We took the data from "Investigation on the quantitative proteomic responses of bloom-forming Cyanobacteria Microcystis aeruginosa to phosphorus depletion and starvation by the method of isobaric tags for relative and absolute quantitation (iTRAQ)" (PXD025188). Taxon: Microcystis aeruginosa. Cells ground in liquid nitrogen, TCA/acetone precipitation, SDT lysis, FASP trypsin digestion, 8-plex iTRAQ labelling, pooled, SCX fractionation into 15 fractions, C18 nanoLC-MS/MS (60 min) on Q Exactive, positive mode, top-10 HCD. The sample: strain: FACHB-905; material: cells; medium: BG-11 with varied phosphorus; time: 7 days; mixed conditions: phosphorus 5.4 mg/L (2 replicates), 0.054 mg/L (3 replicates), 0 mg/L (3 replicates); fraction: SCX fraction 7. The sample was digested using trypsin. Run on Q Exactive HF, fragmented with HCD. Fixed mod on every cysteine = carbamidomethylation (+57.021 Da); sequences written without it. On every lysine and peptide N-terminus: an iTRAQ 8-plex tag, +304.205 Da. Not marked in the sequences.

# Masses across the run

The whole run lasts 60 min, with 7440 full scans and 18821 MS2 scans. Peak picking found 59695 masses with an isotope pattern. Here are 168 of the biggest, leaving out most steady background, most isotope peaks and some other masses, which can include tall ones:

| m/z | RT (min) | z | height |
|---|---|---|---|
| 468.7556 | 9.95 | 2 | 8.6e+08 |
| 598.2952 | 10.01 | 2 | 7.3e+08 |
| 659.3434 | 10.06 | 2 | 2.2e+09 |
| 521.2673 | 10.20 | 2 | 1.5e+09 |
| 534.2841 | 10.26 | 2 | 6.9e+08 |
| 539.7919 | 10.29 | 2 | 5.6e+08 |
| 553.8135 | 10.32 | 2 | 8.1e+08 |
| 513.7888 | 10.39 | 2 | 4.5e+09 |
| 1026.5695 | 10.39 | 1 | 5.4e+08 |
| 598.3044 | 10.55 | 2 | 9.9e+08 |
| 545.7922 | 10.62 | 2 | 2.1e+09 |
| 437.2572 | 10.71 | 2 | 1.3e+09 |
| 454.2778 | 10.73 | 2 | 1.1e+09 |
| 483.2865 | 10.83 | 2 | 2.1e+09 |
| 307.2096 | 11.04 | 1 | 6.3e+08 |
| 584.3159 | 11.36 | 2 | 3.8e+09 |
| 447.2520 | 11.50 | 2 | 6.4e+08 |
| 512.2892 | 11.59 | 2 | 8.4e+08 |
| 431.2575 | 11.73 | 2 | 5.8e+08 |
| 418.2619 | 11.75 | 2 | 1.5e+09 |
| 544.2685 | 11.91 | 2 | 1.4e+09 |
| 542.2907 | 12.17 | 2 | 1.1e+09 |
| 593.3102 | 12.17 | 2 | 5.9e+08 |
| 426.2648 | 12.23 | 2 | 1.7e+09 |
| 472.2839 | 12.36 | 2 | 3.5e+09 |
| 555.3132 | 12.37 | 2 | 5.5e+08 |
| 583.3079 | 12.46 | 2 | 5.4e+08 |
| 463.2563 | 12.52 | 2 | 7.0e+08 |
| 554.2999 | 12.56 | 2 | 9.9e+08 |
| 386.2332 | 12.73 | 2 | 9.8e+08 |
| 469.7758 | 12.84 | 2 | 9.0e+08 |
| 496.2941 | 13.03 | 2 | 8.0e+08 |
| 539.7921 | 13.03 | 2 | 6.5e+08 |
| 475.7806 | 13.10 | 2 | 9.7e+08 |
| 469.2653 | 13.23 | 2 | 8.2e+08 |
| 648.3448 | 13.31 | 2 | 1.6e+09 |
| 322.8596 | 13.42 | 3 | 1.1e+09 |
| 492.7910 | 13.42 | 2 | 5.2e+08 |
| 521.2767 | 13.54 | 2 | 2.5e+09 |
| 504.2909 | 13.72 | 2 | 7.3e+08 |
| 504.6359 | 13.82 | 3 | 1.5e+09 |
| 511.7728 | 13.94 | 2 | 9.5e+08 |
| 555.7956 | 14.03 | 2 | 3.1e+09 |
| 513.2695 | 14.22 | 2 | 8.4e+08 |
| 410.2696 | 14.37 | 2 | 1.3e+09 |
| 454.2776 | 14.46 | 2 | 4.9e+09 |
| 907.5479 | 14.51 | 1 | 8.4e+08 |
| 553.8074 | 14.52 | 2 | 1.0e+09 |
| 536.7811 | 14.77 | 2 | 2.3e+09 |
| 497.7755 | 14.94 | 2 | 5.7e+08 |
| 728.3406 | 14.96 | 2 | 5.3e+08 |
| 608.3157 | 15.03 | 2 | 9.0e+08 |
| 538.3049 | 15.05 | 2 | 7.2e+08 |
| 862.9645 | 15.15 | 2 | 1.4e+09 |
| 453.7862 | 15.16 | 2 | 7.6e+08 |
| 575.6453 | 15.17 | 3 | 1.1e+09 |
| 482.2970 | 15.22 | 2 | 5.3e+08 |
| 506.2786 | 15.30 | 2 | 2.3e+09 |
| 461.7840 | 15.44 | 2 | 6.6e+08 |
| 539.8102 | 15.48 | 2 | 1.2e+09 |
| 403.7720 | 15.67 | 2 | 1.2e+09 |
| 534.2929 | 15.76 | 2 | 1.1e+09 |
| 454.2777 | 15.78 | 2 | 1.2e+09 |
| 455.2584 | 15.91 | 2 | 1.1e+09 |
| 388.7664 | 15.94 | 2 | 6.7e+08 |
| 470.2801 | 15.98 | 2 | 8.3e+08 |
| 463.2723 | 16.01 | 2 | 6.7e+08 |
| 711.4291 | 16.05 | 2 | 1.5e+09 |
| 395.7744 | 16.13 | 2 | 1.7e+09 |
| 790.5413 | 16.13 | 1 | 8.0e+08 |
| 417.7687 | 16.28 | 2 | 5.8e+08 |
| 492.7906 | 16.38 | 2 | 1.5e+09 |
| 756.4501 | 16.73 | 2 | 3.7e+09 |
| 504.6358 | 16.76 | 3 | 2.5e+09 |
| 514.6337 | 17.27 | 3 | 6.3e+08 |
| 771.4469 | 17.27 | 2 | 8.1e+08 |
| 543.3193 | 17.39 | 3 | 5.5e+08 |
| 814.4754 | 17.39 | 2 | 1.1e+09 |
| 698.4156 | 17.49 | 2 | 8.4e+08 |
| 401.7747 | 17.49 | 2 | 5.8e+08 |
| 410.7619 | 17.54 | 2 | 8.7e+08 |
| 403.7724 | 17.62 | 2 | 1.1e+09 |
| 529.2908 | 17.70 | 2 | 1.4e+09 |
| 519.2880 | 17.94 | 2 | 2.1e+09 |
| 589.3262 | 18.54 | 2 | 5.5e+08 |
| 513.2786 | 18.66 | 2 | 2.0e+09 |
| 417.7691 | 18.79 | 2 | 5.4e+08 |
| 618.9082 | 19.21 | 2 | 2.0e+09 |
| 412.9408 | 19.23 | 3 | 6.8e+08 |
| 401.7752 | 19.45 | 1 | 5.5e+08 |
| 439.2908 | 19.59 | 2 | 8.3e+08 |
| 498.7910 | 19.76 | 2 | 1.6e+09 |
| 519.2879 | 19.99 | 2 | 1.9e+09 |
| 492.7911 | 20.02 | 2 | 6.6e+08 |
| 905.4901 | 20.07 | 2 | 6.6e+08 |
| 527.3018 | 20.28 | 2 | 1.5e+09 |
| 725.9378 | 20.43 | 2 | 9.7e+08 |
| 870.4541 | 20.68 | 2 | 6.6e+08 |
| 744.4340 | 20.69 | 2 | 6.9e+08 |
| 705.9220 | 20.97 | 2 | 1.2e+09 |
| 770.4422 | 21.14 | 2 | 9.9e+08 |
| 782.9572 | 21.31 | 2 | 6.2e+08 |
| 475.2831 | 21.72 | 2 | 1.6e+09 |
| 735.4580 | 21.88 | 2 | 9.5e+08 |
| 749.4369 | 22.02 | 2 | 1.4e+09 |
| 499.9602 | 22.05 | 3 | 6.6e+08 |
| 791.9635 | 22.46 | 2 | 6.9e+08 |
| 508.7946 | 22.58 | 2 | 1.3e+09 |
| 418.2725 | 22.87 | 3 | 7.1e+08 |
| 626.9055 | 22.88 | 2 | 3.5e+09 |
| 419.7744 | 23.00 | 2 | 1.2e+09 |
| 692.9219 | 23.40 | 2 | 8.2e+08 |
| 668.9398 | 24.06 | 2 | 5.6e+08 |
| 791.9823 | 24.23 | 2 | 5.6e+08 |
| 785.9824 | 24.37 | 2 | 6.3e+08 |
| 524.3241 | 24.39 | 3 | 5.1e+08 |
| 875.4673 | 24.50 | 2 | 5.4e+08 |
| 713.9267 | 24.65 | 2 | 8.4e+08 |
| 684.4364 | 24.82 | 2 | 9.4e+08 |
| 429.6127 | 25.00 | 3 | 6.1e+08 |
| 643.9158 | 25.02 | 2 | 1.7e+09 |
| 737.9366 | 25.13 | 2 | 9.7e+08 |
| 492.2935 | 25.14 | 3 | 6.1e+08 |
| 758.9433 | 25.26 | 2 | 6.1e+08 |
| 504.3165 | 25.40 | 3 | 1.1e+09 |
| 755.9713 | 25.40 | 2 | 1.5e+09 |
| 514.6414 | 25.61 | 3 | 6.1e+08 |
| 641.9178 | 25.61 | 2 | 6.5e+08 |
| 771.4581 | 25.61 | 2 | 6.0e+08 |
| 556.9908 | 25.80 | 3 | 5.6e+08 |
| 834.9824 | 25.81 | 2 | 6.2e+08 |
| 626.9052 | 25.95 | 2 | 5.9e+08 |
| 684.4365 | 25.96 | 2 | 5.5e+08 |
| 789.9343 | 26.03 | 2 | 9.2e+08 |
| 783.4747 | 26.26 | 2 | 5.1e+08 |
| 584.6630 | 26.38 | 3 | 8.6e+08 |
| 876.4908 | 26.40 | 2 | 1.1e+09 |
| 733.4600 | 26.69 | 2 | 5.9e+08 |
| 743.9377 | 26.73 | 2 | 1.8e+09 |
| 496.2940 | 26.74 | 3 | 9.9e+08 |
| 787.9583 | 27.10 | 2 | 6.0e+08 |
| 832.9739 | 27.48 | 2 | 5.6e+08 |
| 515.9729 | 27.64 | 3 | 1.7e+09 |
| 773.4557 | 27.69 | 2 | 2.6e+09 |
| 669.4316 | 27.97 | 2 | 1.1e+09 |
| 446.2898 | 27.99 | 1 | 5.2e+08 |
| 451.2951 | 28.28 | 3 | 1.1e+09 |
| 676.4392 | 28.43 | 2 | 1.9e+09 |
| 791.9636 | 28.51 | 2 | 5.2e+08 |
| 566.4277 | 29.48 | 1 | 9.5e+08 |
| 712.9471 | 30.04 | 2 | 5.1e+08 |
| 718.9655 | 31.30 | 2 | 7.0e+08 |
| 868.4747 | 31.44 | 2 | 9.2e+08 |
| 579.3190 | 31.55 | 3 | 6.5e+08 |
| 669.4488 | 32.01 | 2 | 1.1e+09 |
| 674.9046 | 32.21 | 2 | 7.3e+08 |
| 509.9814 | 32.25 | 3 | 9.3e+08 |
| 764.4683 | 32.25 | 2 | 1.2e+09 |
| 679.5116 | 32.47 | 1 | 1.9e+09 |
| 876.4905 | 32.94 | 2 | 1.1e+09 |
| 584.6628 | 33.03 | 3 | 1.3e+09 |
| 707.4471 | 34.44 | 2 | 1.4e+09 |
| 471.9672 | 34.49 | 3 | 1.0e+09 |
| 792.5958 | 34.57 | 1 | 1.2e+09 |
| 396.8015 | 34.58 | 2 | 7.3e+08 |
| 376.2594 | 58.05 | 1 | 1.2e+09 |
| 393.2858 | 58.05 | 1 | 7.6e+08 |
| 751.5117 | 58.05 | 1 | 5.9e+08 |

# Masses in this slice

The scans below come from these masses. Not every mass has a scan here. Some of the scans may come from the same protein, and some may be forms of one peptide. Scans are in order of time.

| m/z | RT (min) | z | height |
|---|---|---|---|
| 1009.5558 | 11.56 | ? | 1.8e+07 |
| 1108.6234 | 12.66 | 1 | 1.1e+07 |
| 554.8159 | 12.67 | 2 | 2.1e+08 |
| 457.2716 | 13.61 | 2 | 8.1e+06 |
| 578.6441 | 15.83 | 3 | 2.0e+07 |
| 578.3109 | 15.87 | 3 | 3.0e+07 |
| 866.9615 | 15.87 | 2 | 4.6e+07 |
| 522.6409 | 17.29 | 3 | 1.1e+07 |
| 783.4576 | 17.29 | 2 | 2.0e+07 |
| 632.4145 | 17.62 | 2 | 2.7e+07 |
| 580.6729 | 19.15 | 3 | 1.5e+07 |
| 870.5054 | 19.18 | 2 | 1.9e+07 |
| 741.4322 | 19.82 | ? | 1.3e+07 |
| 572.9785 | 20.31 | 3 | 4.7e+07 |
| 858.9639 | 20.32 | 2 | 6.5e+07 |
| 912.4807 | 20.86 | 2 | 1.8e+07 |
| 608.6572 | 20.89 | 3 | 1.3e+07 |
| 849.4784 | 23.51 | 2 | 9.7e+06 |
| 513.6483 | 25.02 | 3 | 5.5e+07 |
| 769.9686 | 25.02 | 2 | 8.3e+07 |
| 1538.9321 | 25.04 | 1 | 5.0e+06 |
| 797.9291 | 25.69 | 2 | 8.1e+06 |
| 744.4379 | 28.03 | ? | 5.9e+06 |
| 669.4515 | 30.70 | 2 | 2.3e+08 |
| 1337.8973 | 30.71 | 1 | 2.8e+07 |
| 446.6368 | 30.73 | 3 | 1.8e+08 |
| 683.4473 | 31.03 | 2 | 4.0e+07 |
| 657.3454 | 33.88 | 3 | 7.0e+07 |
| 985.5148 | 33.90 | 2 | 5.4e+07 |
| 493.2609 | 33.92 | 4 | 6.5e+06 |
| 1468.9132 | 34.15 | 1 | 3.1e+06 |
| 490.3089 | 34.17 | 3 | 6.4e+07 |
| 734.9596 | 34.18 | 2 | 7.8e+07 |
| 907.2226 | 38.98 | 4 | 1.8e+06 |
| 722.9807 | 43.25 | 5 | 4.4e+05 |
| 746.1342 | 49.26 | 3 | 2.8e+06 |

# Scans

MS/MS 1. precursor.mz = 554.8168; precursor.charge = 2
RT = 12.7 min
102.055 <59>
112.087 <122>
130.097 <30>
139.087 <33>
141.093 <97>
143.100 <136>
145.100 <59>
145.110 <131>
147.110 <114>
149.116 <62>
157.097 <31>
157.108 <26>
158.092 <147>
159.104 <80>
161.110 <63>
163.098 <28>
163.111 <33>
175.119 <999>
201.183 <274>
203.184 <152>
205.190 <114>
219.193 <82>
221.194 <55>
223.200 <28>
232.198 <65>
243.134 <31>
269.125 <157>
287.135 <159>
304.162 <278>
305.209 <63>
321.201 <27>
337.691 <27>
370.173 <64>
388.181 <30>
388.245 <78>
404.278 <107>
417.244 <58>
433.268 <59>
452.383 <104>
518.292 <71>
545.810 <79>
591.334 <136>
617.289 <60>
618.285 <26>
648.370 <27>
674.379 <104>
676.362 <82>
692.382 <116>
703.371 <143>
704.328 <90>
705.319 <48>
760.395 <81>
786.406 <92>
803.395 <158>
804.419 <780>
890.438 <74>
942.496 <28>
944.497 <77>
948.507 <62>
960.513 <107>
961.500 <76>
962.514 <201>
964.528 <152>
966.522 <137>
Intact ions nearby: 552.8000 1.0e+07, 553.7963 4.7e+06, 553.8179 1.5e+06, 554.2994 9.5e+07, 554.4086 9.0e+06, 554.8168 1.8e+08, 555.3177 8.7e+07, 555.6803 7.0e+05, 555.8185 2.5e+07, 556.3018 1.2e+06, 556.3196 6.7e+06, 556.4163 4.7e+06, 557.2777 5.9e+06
Call: TGQTIER
Confidence: almost certain
Fragment annotation: 175.119 (y1), 304.162 (y2), 417.244 (y3), 518.292 (y4), 703.371 (y6), 591.334 (b3), 692.382 (b4), 157.108 (y1-H2O), 158.092 (y1-NH3), 287.135 (y2-NH3), 674.379 (b4-H2O), 545.810 (prec-H2O^2+), 102.055 (imm. E), 112.087 (imm. R-NH3), 305.209 (tag ion)

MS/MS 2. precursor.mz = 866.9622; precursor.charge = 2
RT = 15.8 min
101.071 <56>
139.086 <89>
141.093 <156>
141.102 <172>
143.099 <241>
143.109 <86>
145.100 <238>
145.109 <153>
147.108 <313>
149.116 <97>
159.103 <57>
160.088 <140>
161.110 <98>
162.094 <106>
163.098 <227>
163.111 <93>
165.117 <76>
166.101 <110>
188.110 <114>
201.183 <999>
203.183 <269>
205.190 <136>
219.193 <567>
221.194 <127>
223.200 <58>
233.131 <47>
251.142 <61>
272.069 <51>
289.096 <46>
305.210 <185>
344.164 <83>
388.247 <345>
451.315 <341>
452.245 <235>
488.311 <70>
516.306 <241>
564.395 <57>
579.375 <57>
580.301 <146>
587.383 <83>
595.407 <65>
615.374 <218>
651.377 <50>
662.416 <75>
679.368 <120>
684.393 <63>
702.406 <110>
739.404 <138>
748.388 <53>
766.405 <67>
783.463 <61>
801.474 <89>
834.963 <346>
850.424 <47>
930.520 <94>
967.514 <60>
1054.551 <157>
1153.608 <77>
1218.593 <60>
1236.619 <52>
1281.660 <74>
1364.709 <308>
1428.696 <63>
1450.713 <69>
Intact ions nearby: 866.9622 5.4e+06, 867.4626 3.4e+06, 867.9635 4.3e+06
Call: M(+15.99)QVSVECQK
Confidence: almost certain
Fragment annotation: 451.315 (y1), 579.375 (y2), 739.404 (y3), 967.514 (y5), 1054.551 (y6), 1153.608 (y7), 1281.660 (y8), 452.245 (b1), 580.301 (b2), 679.368 (b3), 766.405 (b4), 850.424 (y4-H2O), 516.306 (b2-CH4SO), 615.374 (b3-CH4SO), 702.406 (b4-CH4SO), 748.388 (b4-H2O), 801.474 (b5-CH4SO), 930.520 (b6-CH4SO), 651.377 (a3), 834.963 (prec-CH4SO^2+), 101.071 (imm. Q), 305.210 (tag ion)

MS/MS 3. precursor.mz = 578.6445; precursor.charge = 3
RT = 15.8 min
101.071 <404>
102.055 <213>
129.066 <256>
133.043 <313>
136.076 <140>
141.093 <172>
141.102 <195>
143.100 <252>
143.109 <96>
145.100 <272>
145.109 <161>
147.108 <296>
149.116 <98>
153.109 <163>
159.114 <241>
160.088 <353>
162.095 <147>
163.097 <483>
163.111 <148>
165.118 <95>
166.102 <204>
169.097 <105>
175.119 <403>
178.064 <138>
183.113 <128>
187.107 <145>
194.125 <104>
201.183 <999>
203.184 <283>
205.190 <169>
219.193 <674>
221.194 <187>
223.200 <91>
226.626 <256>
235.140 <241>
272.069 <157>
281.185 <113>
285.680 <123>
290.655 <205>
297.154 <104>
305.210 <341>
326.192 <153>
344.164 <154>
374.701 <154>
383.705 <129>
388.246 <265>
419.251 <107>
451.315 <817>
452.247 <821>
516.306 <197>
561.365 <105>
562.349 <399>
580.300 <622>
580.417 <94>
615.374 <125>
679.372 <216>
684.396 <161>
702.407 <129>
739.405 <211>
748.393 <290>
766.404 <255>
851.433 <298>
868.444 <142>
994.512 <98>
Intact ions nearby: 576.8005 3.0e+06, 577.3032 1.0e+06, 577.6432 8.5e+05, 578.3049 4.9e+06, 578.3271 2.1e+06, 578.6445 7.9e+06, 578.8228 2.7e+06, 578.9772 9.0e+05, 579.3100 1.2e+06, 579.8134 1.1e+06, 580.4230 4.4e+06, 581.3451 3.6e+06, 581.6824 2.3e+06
Call: M(+15.99)QVSVECQK with an M+1 precursor
Confidence: almost certain
Fragment annotation: 451.315 (y1), 739.405 (y3), 868.444 (y4), 452.247 (b1), 580.300 (b2), 679.372 (b3), 766.404 (b4), 994.512 (b6), 561.365 (y2-H2O), 562.349 (y2-NH3), 516.306 (b2-CH4SO), 615.374 (b3-CH4SO), 702.407 (b4-CH4SO), 748.393 (b4-H2O), 101.071 (imm. Q), 102.055 (imm. E), 133.043 (imm. C(cam)), 305.210 (tag ion)

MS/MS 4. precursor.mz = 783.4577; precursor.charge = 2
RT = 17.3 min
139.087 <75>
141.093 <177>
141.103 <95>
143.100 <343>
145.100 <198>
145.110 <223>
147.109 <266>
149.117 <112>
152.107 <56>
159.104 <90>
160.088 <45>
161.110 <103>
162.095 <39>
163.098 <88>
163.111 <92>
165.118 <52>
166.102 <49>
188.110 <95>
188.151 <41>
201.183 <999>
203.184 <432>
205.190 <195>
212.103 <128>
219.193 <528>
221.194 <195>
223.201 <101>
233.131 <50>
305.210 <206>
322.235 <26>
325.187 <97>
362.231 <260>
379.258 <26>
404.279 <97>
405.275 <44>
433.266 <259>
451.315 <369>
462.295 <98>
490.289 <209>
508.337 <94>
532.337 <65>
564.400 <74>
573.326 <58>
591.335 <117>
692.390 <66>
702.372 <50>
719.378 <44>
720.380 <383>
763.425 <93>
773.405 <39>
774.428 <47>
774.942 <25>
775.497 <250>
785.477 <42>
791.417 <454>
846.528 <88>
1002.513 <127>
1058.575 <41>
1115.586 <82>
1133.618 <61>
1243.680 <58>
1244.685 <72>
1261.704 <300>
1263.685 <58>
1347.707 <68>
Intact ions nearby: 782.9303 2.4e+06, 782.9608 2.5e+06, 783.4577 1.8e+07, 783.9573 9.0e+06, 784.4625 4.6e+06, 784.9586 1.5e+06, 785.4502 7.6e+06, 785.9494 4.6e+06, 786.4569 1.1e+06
Call: GQTEAPNLK
Confidence: almost certain
Fragment annotation: 451.315 (y1), 564.400 (y2), 775.497 (y4), 846.528 (y5), 362.231 (b1), 490.289 (b2), 591.335 (b3), 720.380 (b4), 791.417 (b5), 1002.513 (b7), 1115.586 (b8), 573.326 (b3-H2O), 702.372 (b4-H2O), 773.405 (b5-H2O), 462.295 (a2), 763.425 (a5), 774.942 (prec-NH3^2+), 325.187 (internal PNL), 305.210 (tag ion)

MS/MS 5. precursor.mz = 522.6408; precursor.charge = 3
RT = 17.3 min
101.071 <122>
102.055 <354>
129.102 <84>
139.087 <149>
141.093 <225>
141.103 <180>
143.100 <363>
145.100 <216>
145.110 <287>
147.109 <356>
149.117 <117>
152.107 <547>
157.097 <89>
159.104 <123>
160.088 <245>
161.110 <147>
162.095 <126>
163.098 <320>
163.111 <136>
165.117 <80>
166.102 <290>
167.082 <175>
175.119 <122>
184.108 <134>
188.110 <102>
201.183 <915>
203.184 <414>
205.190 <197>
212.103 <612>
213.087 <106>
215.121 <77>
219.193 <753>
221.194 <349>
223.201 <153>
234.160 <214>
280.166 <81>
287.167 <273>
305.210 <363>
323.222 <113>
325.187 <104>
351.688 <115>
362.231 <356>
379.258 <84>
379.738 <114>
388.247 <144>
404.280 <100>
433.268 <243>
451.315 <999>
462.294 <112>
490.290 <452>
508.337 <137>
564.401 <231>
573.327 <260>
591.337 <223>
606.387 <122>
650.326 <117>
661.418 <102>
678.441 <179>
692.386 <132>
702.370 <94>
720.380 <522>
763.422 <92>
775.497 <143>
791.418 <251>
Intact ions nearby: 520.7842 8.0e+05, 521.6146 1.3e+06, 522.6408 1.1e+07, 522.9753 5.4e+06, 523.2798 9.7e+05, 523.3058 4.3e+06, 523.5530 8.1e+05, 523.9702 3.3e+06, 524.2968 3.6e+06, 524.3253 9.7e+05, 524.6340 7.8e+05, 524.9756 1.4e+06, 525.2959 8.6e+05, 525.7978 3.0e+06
Same neutral mass as scan 4, at another charge and at about the same time. Shared peaks include that scan's b1, b2, b3, b4, b5, y1, y2 and y4.
Call: GQTEAPNLK
Confidence: almost certain
Fragment annotation: 451.315 (y1), 564.401 (y2), 678.441 (y3), 775.497 (y4), 388.247 (y4^2+), 362.231 (b1), 490.290 (b2), 591.337 (b3), 720.380 (b4), 791.418 (b5), 661.418 (y3-NH3), 379.738 (y4-NH3^2+), 573.327 (b3-H2O), 702.370 (b4-H2O), 462.294 (a2), 692.386 (a4), 763.422 (a5), 325.187 (internal PNL), 101.071 (imm. Q), 102.055 (imm. E), 305.210 (tag ion)

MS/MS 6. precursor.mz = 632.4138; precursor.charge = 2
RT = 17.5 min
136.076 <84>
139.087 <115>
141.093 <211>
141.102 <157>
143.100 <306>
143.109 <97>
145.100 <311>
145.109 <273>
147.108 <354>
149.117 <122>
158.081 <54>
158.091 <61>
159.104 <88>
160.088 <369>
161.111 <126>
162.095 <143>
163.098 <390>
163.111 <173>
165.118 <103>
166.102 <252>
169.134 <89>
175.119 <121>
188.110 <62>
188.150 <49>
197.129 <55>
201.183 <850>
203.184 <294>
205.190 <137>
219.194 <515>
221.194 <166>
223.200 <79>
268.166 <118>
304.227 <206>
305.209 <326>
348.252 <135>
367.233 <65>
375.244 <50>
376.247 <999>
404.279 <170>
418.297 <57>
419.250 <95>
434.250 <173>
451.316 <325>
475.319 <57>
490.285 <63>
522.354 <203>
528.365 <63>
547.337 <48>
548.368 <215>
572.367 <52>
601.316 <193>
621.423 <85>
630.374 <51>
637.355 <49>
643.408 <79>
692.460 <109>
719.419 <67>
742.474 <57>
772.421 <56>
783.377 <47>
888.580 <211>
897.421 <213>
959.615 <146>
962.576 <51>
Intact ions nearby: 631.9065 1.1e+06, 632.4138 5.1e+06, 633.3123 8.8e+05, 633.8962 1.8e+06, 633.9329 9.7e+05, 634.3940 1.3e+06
Call: APVAVAK
Confidence: about even
Fragment annotation: 451.316 (y1), 522.354 (y2), 621.423 (y3), 692.460 (y4), 888.580 (y6), 376.247 (b1), 572.367 (b3), 643.408 (b4), 742.474 (b5), 348.252 (a1), 268.166 (internal PVA), 367.233 (internal PVAV)

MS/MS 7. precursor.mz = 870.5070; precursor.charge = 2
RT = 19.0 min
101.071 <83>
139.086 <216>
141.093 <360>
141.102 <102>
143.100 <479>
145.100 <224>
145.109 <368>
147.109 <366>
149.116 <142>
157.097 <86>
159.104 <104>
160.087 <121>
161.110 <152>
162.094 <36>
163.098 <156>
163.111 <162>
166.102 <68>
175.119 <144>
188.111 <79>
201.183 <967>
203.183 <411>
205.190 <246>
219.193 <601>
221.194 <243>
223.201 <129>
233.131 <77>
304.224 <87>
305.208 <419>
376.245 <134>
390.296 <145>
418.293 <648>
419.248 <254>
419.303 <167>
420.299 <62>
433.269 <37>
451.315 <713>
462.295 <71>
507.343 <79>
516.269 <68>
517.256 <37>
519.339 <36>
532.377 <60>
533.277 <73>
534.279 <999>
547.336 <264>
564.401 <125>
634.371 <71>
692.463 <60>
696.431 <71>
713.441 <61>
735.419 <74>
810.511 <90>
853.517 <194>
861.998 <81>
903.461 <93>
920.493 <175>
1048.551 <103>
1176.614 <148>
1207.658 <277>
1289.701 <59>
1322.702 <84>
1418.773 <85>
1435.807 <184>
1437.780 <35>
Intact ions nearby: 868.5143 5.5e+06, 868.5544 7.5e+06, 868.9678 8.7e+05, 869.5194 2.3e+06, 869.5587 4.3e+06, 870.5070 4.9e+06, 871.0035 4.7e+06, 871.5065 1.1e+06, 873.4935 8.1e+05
Call: IESTGQQQIK
Confidence: almost certain
Fragment annotation: 451.315 (y1), 564.401 (y2), 692.463 (y3), 1322.702 (y9), 418.293 (b1), 547.336 (b2), 634.371 (b3), 735.419 (b4), 920.493 (b6), 1048.551 (b7), 1176.614 (b8), 1289.701 (b9), 903.461 (b6-NH3), 390.296 (a1), 519.339 (a2), 861.998 (prec-NH3^2+), 101.071 (imm. Q)

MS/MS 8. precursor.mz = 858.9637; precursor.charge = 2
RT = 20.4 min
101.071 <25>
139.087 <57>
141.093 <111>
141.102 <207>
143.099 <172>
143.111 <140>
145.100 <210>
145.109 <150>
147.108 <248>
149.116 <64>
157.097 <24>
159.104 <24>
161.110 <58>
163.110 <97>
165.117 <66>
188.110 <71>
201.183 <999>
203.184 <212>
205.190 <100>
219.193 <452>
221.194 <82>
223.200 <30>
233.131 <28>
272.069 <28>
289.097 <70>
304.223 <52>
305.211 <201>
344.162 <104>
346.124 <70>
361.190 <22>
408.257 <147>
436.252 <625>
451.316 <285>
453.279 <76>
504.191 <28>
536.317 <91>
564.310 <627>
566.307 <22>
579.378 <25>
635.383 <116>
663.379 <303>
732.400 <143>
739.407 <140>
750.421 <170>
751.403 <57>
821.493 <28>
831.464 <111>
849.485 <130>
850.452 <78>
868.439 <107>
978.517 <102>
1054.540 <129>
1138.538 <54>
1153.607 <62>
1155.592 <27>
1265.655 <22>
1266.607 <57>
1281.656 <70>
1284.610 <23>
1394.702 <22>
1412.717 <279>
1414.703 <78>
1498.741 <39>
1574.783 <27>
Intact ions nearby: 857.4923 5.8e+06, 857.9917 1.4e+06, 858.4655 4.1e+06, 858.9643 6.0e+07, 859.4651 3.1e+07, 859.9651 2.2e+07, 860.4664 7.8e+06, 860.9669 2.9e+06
Compared with scan 2, the neutral mass is about 16.00 Da lighter. The peaks in common include scan 2's y1, y2, y3, y6, y7 and y8. Moved by the same mass: scan 2's b1 to 436.252, b2 to 564.310, b3 to 663.379, b4 to 750.421.
Call: MQVSVECQK
Confidence: almost certain
Fragment annotation: 451.316 (y1), 579.378 (y2), 739.407 (y3), 868.439 (y4), 1054.540 (y6), 1153.607 (y7), 1281.656 (y8), 436.252 (b1), 564.310 (b2), 663.379 (b3), 750.421 (b4), 849.485 (b5), 978.517 (b6), 1138.538 (b7), 1266.607 (b8), 732.400 (b4-H2O), 831.464 (b5-H2O), 408.257 (a1), 536.317 (a2), 635.383 (a3), 850.452 (prec-NH3^2+), 289.097 (internal CQ), 101.071 (imm. Q), 305.211 (tag ion)

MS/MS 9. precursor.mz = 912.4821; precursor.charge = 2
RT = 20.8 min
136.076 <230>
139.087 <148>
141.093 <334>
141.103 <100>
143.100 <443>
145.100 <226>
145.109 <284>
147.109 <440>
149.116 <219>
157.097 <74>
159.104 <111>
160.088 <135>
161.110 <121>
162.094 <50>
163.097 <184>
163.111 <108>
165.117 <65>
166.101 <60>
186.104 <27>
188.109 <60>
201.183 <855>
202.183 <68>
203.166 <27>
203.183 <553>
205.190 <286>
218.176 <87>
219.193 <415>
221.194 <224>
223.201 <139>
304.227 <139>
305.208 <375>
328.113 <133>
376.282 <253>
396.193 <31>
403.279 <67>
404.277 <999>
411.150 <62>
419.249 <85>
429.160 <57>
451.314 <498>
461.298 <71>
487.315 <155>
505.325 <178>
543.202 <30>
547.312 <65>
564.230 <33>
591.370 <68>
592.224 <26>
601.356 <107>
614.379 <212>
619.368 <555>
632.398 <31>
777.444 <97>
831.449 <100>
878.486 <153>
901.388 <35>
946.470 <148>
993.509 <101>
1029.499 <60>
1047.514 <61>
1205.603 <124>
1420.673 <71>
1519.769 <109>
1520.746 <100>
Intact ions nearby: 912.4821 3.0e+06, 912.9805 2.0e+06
Call: VTNPDDTYYK
Confidence: almost certain
Fragment annotation: 451.314 (y1), 614.379 (y2), 777.444 (y3), 878.486 (y4), 993.509 (y5), 1205.603 (y7), 1420.673 (y9), 404.277 (b1), 505.325 (b2), 619.368 (b3), 831.449 (b5), 946.470 (b6), 1047.514 (b7), 487.315 (b2-H2O), 601.356 (b3-H2O), 1029.499 (b7-H2O), 376.282 (a1), 591.370 (a3), 328.113 (internal PDD), 429.160 (internal PDDT), 543.202 (internal DTYY), 592.224 (internal PDDTY), 136.076 (imm. Y)

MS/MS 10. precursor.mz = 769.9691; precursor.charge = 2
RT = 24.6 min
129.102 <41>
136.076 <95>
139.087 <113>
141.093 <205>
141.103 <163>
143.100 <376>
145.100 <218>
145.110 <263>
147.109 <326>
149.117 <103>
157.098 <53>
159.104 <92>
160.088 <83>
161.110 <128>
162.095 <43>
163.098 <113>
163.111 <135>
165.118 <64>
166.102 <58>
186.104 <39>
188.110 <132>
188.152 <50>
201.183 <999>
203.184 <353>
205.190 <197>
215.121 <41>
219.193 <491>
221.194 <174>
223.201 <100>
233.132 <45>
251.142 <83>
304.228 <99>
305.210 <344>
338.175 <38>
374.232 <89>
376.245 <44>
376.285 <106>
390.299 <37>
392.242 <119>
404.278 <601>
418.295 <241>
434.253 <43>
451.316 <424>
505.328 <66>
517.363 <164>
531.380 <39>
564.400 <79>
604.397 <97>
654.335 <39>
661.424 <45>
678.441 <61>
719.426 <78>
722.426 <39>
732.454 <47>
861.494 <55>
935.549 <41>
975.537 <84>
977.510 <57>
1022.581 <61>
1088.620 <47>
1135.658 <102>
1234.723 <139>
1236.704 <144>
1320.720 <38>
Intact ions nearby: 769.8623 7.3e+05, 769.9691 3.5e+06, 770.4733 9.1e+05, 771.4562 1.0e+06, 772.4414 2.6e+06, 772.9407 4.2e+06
Call: VISGAENLK
Confidence: almost certain
Fragment annotation: 451.316 (y1), 564.400 (y2), 678.441 (y3), 935.549 (y6), 1022.581 (y7), 1135.658 (y8), 404.278 (b1), 517.363 (b2), 604.397 (b3), 732.454 (b5), 861.494 (b6), 975.537 (b7), 1088.620 (b8), 376.285 (a1), 305.210 (tag ion)

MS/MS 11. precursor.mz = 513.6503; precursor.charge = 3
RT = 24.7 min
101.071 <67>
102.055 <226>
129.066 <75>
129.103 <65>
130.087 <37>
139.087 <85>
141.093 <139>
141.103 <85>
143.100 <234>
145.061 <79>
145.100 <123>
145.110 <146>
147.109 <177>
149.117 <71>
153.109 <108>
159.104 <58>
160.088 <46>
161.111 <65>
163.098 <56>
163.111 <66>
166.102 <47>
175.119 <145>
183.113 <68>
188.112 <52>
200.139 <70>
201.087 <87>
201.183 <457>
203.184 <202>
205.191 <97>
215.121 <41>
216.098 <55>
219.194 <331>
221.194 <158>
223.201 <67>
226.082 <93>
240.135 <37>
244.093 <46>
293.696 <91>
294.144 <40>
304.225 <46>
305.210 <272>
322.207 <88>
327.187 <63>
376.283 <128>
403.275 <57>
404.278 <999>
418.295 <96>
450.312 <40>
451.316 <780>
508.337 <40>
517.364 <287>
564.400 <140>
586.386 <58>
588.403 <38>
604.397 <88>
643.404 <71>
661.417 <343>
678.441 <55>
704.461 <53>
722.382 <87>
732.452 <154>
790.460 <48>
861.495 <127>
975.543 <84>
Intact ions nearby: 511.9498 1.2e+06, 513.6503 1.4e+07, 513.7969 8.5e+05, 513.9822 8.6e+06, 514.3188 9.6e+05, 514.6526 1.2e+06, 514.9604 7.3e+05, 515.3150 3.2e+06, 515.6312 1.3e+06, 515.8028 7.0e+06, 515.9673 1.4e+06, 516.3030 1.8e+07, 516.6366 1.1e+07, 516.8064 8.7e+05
The same neutral mass as scan 10, at another charge and at about the same time. Recurring here: that scan's b2, b3, b5, b6, b7, y1, y2 and y3.
Call: VISGAENLK
Confidence: almost certain
Fragment annotation: 451.316 (y1), 564.400 (y2), 678.441 (y3), 404.278 (b1), 517.364 (b2), 604.397 (b3), 661.417 (b4), 732.452 (b5), 861.495 (b6), 975.543 (b7), 790.460 (y4-NH3), 586.386 (b3-H2O), 643.404 (b4-H2O), 376.283 (a1), 704.461 (a5), 216.098 (internal SGA), 102.055 (imm. E), 305.210 (tag ion)

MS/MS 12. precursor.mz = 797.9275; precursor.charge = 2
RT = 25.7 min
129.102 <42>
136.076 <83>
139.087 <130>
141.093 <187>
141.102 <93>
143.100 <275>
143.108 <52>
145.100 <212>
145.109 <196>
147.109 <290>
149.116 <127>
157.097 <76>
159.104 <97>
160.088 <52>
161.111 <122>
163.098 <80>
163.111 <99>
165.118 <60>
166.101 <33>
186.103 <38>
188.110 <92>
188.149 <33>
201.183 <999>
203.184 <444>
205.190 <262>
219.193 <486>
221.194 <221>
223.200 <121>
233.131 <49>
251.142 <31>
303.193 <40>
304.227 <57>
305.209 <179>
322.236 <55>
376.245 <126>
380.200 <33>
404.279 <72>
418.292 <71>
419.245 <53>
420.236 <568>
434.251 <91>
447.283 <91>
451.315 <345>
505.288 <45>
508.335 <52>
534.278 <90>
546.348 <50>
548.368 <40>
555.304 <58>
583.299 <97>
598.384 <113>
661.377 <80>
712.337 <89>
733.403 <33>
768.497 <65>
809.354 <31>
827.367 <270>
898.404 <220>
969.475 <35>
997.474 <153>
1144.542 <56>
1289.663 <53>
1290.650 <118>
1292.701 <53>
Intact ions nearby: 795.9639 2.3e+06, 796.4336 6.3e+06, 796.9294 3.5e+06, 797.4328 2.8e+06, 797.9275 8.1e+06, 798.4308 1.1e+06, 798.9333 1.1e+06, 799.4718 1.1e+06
Call: DYEDAVFK
Confidence: almost certain
Fragment annotation: 451.315 (y1), 598.384 (y2), 768.497 (y4), 420.236 (b1), 583.299 (b2), 712.337 (b3), 827.367 (b4), 898.404 (b5), 997.474 (b6), 1144.542 (b7), 809.354 (b4-H2O), 555.304 (a2), 969.475 (a6), 136.076 (imm. Y), 305.209 (tag ion)

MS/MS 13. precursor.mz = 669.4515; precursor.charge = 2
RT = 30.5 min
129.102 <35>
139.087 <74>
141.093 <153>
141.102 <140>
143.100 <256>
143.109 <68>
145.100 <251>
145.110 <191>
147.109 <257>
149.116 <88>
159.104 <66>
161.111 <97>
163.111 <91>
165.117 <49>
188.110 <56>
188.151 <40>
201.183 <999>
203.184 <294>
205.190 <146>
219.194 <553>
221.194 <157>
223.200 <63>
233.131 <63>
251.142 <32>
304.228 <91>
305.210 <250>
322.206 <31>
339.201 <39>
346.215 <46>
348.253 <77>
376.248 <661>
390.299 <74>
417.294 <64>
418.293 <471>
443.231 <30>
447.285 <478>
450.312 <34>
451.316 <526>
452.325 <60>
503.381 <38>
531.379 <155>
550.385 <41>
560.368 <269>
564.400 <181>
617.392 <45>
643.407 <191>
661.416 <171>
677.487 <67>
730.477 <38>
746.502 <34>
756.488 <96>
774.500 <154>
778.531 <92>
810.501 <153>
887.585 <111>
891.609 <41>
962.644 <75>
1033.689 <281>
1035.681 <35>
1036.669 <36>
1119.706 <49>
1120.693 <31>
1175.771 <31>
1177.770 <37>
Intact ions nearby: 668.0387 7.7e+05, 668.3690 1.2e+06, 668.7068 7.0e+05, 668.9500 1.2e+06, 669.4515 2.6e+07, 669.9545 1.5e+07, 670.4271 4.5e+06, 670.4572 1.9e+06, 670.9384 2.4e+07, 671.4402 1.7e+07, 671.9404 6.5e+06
Call: AALTLLK
Confidence: almost certain
Fragment annotation: 451.316 (y1), 564.400 (y2), 677.487 (y3), 778.531 (y4), 891.609 (y5), 962.644 (y6), 376.248 (b1), 447.285 (b2), 560.368 (b3), 661.416 (b4), 774.500 (b5), 887.585 (b6), 643.407 (b4-H2O), 756.488 (b5-H2O), 348.253 (a1), 746.502 (a5), 305.210 (tag ion)

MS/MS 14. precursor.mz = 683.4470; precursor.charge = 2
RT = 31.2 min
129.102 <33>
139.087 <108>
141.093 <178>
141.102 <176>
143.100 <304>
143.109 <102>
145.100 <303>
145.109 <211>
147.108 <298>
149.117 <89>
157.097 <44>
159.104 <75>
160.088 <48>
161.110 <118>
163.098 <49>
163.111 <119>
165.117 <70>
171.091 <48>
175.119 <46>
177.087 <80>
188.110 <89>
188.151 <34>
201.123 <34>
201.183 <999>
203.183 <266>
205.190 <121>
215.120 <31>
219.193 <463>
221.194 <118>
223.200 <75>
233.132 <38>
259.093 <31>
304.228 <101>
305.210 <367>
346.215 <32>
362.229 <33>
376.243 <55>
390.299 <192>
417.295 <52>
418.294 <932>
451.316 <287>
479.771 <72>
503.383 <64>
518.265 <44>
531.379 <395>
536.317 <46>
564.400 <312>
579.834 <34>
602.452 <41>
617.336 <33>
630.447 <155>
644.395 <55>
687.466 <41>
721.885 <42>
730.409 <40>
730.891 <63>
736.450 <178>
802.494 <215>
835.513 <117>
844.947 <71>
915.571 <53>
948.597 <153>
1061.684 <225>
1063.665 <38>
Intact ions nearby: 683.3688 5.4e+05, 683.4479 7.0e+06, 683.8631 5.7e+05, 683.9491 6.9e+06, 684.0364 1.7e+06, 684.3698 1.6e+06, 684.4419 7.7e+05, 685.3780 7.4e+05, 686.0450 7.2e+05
Call: LLVGDLK
Confidence: more likely than not
Other possibilities: ILVGDLK, less likely
Mass alone cannot separate the I and L versions.
Fragment annotation, assuming the first: 451.316 (y1), 564.400 (y2), 736.450 (y4), 835.513 (y5), 948.597 (y6), 418.294 (b1), 531.379 (b2), 630.447 (b3), 687.466 (b4), 802.494 (b5), 915.571 (b6), 390.299 (a1), 503.383 (a2), 602.452 (a3), 305.210 (tag ion)

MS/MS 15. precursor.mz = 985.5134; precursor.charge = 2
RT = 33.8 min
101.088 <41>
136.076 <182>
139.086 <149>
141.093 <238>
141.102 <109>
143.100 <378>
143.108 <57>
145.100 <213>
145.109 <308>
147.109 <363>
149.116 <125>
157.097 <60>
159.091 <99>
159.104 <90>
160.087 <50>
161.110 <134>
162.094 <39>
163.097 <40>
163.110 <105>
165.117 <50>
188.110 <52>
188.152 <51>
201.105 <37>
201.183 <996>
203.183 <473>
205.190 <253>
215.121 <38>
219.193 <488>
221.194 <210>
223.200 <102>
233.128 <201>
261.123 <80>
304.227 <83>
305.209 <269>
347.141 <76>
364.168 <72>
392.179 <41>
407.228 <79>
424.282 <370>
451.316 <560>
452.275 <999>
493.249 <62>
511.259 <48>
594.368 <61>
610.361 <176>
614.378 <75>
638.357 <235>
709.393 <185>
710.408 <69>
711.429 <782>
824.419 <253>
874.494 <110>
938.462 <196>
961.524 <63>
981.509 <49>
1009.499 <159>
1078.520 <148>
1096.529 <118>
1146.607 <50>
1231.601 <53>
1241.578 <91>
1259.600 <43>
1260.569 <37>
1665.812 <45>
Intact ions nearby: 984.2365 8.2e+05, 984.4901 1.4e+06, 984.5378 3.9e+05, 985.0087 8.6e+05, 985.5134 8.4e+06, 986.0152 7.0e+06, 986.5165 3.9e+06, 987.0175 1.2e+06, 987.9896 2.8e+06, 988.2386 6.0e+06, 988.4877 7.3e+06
Call: FWADNASYPYK
Confidence: almost certain
Fragment annotation: 451.316 (y1), 614.378 (y2), 711.429 (y3), 874.494 (y4), 961.524 (y5), 1146.607 (y7), 452.275 (b1), 638.357 (b2), 709.393 (b3), 824.419 (b4), 938.462 (b5), 1009.499 (b6), 1096.529 (b7), 1259.600 (b8), 1078.520 (b7-H2O), 1241.578 (b8-H2O), 424.282 (a1), 610.361 (a2), 981.509 (a6), 1231.601 (a8), 233.128 (internal YP-CO), 261.123 (internal YP), 136.076 (imm. Y), 159.091 (imm. W), 305.209 (tag ion)

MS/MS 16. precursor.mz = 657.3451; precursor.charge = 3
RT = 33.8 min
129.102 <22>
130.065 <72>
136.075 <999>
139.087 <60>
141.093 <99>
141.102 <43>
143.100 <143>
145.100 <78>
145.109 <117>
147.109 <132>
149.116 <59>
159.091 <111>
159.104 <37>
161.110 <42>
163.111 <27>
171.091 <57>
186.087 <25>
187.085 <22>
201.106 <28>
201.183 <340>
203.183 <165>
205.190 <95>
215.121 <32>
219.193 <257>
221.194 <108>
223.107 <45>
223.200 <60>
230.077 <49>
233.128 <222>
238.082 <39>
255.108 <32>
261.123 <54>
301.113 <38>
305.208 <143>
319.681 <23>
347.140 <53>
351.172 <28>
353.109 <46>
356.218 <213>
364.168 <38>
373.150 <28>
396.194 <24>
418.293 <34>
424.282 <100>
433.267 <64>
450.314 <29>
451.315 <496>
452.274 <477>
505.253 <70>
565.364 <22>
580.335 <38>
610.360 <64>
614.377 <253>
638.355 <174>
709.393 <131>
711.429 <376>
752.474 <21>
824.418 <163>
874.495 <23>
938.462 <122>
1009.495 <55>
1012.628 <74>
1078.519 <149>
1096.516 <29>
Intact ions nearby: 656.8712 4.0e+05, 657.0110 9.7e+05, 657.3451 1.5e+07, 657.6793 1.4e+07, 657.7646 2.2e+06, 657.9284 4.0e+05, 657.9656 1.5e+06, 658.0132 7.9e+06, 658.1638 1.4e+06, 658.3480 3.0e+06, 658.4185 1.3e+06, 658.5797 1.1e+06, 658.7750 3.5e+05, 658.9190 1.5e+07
Same neutral mass as scan 15, in a different charge state and at about the same time. Recurring here: that scan's b3, b4, b5, b6, y1, y2, y3 and y4.
Call: FWADNASYPYK
Confidence: almost certain
Fragment annotation: 451.315 (y1), 614.377 (y2), 711.429 (y3), 356.218 (y3^2+), 874.495 (y4), 452.274 (b1), 638.355 (b2), 709.393 (b3), 824.418 (b4), 938.462 (b5), 1009.495 (b6), 1078.519 (b7-H2O), 424.282 (a1), 610.360 (a2), 186.087 (internal NA), 230.077 (internal DN), 233.128 (internal YP-CO), 261.123 (internal YP), 301.113 (internal ADN), 373.150 (internal WAD), 136.075 (imm. Y), 159.091 (imm. W), 305.208 (tag ion)

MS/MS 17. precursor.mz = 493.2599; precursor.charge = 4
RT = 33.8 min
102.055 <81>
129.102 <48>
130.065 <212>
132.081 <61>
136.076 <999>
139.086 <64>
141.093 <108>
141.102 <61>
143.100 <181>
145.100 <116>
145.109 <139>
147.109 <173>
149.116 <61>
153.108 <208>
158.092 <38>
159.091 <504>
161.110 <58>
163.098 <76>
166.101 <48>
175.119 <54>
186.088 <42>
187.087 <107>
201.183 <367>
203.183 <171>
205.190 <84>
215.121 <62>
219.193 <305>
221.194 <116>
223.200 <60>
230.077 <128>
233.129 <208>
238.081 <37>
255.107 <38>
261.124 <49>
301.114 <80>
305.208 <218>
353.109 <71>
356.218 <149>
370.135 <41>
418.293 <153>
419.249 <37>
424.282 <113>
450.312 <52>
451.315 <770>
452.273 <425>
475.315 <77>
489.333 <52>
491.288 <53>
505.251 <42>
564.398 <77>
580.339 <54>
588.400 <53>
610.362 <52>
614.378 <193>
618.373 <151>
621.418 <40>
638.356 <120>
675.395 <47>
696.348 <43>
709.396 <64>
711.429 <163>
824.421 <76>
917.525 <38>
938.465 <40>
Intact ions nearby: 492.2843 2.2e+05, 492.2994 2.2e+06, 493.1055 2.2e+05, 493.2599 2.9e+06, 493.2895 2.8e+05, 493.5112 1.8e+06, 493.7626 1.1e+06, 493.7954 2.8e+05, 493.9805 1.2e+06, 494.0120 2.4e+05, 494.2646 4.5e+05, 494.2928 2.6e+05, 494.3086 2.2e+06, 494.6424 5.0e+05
Same neutral mass as scan 15, at another charge and at about the same time. Shared peaks include scan 15's b2, b3, b4, b5, y1, y2 and y3.
Call: FWADNASYPYK
Confidence: almost certain
Fragment annotation: 451.315 (y1), 614.378 (y2), 711.429 (y3), 356.218 (y3^2+), 638.356 (b2), 709.396 (b3), 824.421 (b4), 938.465 (b5), 424.282 (a1), 610.362 (a2), 158.092 (internal NA-CO), 186.088 (internal NA), 230.077 (internal DN), 233.129 (internal YP-CO), 261.124 (internal YP), 301.114 (internal ADN), 136.076 (imm. Y), 159.091 (imm. W), 305.208 (tag ion)

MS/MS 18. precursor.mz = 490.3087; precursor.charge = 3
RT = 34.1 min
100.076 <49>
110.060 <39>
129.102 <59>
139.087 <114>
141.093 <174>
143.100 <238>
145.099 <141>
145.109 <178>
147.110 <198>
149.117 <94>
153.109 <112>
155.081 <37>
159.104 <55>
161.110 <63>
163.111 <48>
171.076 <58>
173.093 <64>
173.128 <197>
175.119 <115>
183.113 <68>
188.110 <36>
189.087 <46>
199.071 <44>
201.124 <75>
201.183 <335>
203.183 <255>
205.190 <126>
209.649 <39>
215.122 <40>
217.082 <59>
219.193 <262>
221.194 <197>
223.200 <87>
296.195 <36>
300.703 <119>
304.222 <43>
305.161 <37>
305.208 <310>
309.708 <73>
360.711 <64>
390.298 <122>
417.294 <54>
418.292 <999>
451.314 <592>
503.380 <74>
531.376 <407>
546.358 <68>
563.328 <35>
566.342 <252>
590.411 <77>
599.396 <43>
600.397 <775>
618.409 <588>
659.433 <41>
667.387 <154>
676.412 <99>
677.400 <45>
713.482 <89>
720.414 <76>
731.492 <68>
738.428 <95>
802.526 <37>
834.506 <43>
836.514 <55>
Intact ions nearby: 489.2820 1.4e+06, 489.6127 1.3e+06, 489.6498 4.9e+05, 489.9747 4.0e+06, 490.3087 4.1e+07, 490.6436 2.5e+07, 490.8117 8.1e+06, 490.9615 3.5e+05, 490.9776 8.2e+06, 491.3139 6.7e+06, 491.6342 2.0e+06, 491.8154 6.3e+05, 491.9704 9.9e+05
Call: LLSIATDK
Confidence: almost certain
Fragment annotation: 451.314 (y1), 566.342 (y2), 667.387 (y3), 738.428 (y4), 418.292 (b1), 531.376 (b2), 618.409 (b3), 731.492 (b4), 802.526 (b5), 720.414 (y4-H2O), 360.711 (y4-H2O^2+), 600.397 (b3-H2O), 713.482 (b4-H2O), 390.298 (a1), 503.380 (a2), 590.411 (a3), 155.081 (internal AT-H2O), 173.093 (internal AT), 173.128 (internal LS-CO), 183.113 (internal LS-H2O), 189.087 (internal TD-CO), 199.071 (internal TD-H2O), 201.124 (internal LS), 217.082 (internal TD), 305.208 (tag ion)

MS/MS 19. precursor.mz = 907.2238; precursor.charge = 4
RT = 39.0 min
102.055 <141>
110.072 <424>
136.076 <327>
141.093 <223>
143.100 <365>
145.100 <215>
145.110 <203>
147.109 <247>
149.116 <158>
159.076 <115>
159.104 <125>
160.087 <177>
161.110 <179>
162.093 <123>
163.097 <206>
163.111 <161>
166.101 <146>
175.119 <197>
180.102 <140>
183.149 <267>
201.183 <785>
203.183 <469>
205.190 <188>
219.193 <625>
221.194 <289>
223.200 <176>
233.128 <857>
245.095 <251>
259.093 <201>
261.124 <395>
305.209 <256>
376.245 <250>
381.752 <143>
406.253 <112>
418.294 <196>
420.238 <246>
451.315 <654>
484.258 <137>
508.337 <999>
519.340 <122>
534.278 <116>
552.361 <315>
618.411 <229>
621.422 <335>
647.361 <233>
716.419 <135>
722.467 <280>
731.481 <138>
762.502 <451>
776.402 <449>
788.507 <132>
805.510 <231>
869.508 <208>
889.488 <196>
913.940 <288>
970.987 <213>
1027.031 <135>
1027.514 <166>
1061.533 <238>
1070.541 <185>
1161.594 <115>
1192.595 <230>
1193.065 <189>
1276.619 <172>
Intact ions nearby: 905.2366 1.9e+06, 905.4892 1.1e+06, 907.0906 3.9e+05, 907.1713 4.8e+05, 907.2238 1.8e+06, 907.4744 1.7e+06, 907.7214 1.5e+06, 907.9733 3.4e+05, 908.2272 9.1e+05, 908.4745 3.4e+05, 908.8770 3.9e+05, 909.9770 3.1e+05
Call: DNLELGSAGN(+0.98)GIDGSHILSPMPYLM(+15.99)TLGK
Confidence: more likely than not
Other possibilities: DNLELGSAGNGIDGSHILSPMPYLM(+15.99)TLGK with an M+1 precursor, less likely
The 1 Da shift has two readings: isotope or deamidation.
Fragment annotation, assuming the first: 451.315 (y1), 508.337 (y2), 621.422 (y3), 722.467 (y4), 869.508 (y5), 420.238 (b1), 534.278 (b2), 647.361 (b3), 776.402 (b4), 889.488 (b5), 1161.594 (b9), 1276.619 (b10), 1192.595 (b21^2+), 102.055 (imm. E), 110.072 (imm. H), 136.076 (imm. Y), 305.209 (tag ion)

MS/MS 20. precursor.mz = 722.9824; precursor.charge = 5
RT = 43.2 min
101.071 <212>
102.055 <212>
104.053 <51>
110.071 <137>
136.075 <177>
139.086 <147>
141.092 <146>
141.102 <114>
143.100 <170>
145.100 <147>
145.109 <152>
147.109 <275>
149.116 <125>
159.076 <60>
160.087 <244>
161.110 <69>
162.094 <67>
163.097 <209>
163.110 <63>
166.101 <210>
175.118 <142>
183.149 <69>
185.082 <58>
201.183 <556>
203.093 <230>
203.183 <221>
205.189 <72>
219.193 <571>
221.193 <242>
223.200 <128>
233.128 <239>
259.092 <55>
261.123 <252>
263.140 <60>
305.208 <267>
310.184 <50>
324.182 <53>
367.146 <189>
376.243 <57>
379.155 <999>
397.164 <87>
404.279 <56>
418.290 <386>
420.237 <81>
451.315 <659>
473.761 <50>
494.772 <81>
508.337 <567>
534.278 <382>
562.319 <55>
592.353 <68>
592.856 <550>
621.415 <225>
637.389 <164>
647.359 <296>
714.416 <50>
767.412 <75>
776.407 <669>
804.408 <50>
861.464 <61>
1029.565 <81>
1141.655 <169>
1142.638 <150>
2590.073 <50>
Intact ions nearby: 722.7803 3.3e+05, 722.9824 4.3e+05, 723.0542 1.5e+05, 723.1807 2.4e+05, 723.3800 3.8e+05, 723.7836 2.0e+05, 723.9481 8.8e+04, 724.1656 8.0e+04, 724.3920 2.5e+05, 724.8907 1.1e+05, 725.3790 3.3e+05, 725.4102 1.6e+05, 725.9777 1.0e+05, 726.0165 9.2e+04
Call: DNLELGSAGNGIDGSHILSPMPYLMTLGK with an M+2 precursor
Confidence: about even
Other possibilities: DNLELGSAGN(+0.98)GIDGSHILSPMPYLMTLGK with an M+1 precursor, about even
The 1 Da shift has two readings: isotope or deamidation.
Fragment annotation, assuming the first: 451.315 (y1), 508.337 (y2), 621.415 (y3), 420.237 (b1), 534.278 (b2), 647.359 (b3), 776.407 (b4), 102.055 (imm. E), 104.053 (imm. M), 110.071 (imm. H), 136.075 (imm. Y), 305.208 (tag ion)

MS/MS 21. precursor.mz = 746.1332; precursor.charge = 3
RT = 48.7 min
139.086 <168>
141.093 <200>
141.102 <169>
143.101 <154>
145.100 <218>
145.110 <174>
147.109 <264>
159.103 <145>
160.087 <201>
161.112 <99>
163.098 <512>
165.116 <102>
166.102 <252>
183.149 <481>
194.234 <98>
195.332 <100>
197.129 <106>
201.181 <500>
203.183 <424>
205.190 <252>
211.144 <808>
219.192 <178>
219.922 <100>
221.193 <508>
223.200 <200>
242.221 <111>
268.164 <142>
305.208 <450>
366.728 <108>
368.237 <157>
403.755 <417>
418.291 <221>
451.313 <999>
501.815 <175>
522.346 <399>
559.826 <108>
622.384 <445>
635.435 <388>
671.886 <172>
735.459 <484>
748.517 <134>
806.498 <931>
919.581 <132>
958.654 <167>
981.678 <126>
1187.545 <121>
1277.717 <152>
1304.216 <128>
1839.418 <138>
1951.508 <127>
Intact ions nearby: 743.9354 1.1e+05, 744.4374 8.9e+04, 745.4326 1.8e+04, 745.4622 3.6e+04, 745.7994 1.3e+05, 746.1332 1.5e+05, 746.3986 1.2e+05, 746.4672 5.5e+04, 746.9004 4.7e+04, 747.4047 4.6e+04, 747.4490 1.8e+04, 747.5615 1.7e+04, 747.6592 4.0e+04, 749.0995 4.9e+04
Call: LGFIALTDAAPLIIAK with an M+1 precursor
Confidence: almost certain
Fragment annotation: 451.313 (y1), 522.346 (y2), 635.435 (y3), 748.517 (y4), 958.654 (y6), 418.291 (b1), 622.384 (b3), 735.459 (b4), 806.498 (b5), 919.581 (b6), 1277.717 (b10), 305.208 (tag ion)

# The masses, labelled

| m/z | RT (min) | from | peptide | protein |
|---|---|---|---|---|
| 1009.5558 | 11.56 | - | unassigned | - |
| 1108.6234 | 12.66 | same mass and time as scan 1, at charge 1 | TGQTIER | clpP |
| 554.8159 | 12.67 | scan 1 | TGQTIER | clpP |
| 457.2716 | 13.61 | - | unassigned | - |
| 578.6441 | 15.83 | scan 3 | M(+15.99)QVSVECQK with an M+1 precursor | rplY |
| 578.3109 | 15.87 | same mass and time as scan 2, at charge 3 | M(+15.99)QVSVECQK | rplY |
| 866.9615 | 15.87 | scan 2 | M(+15.99)QVSVECQK | rplY |
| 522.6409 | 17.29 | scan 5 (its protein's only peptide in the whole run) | GQTEAPNLK | Probable ribonuclease D (B0JIC7) (rests on one peptide) |
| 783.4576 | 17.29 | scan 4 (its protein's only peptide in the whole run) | GQTEAPNLK | Probable ribonuclease D (B0JIC7) (rests on one peptide) |
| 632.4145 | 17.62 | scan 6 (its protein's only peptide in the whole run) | APVAVAK (uncertain) | DUF3155 domain-containing protein (B0JU74), if the peptide is right (rests on one peptide) |
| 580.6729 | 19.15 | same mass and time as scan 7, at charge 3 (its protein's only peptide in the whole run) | IESTGQQQIK | ABC-transporter DevB family protein (B0JFT9) (rests on one peptide) |
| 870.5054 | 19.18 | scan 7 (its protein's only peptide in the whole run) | IESTGQQQIK | ABC-transporter DevB family protein (B0JFT9) (rests on one peptide) |
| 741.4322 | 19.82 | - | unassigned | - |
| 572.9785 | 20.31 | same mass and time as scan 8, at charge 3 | MQVSVECQK | rplY |
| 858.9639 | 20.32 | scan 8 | MQVSVECQK | rplY |
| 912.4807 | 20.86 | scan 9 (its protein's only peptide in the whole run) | VTNPDDTYYK | DUF3252 domain-containing protein (B0JKE4) (rests on one peptide) |
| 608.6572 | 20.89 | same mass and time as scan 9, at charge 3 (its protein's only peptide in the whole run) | VTNPDDTYYK | DUF3252 domain-containing protein (B0JKE4) (rests on one peptide) |
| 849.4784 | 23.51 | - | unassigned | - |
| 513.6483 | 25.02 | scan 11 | VISGAENLK | ppiB |
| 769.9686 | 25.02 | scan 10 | VISGAENLK | ppiB |
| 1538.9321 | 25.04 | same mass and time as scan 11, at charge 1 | VISGAENLK | ppiB |
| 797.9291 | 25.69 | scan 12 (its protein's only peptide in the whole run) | DYEDAVFK | DUF3007 family protein (B0JWY6) (rests on one peptide) |
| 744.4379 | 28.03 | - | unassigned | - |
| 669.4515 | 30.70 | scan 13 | AALTLLK | rplY |
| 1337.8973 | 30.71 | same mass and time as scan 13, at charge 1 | AALTLLK | rplY |
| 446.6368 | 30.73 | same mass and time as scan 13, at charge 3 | AALTLLK | rplY |
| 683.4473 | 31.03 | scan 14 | LLVGDLK (I or L uncertain) | rplY |
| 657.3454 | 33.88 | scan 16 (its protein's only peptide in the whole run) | FWADNASYPYK | Nitrate transport protein (B0JUB4) (rests on one peptide) |
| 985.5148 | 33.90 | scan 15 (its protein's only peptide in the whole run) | FWADNASYPYK | Nitrate transport protein (B0JUB4) (rests on one peptide) |
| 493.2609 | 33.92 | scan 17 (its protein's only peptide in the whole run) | FWADNASYPYK | Nitrate transport protein (B0JUB4) (rests on one peptide) |
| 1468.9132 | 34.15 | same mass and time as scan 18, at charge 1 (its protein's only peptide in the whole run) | LLSIATDK | Curli production assembly/transport component (B0JU00) (rests on one peptide) |
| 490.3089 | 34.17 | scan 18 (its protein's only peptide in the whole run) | LLSIATDK | Curli production assembly/transport component (B0JU00) (rests on one peptide) |
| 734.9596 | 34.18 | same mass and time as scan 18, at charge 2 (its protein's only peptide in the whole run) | LLSIATDK | Curli production assembly/transport component (B0JU00) (rests on one peptide) |
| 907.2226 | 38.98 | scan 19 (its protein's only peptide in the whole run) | DNLELGSAGN(+0.98)GIDGSHILSPMPYLM(+15.99)TLGK (uncertain) | Nitrate transport protein (B0JUB4) (rests on one peptide) |
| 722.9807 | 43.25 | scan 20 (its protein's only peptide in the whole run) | DNLELGSAGNGIDGSHILSPMPYLMTLGK with an M+2 precursor (uncertain) | Nitrate transport protein (B0JUB4) (rests on one peptide) |
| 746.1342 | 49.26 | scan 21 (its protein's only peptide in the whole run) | LGFIALTDAAPLIIAK with an M+1 precursor | Nitrate transport protein (B0JUB4) (rests on one peptide) |

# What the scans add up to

- Scans 2, 3, 8, 13 and 14: 3 peptides of Large ribosomal subunit protein bL25 (rplY, B0JXF5). These scans cover residues 1-9, 46-52 and 156-162 of its 185 residues.
- Scans 15, 16, 17, 19, 20 and 21: 3 peptides of Nitrate transport protein (MAE_14800, B0JUB4). These scans cover residues 60-75, 101-129 and 347-357 of its 440 residues.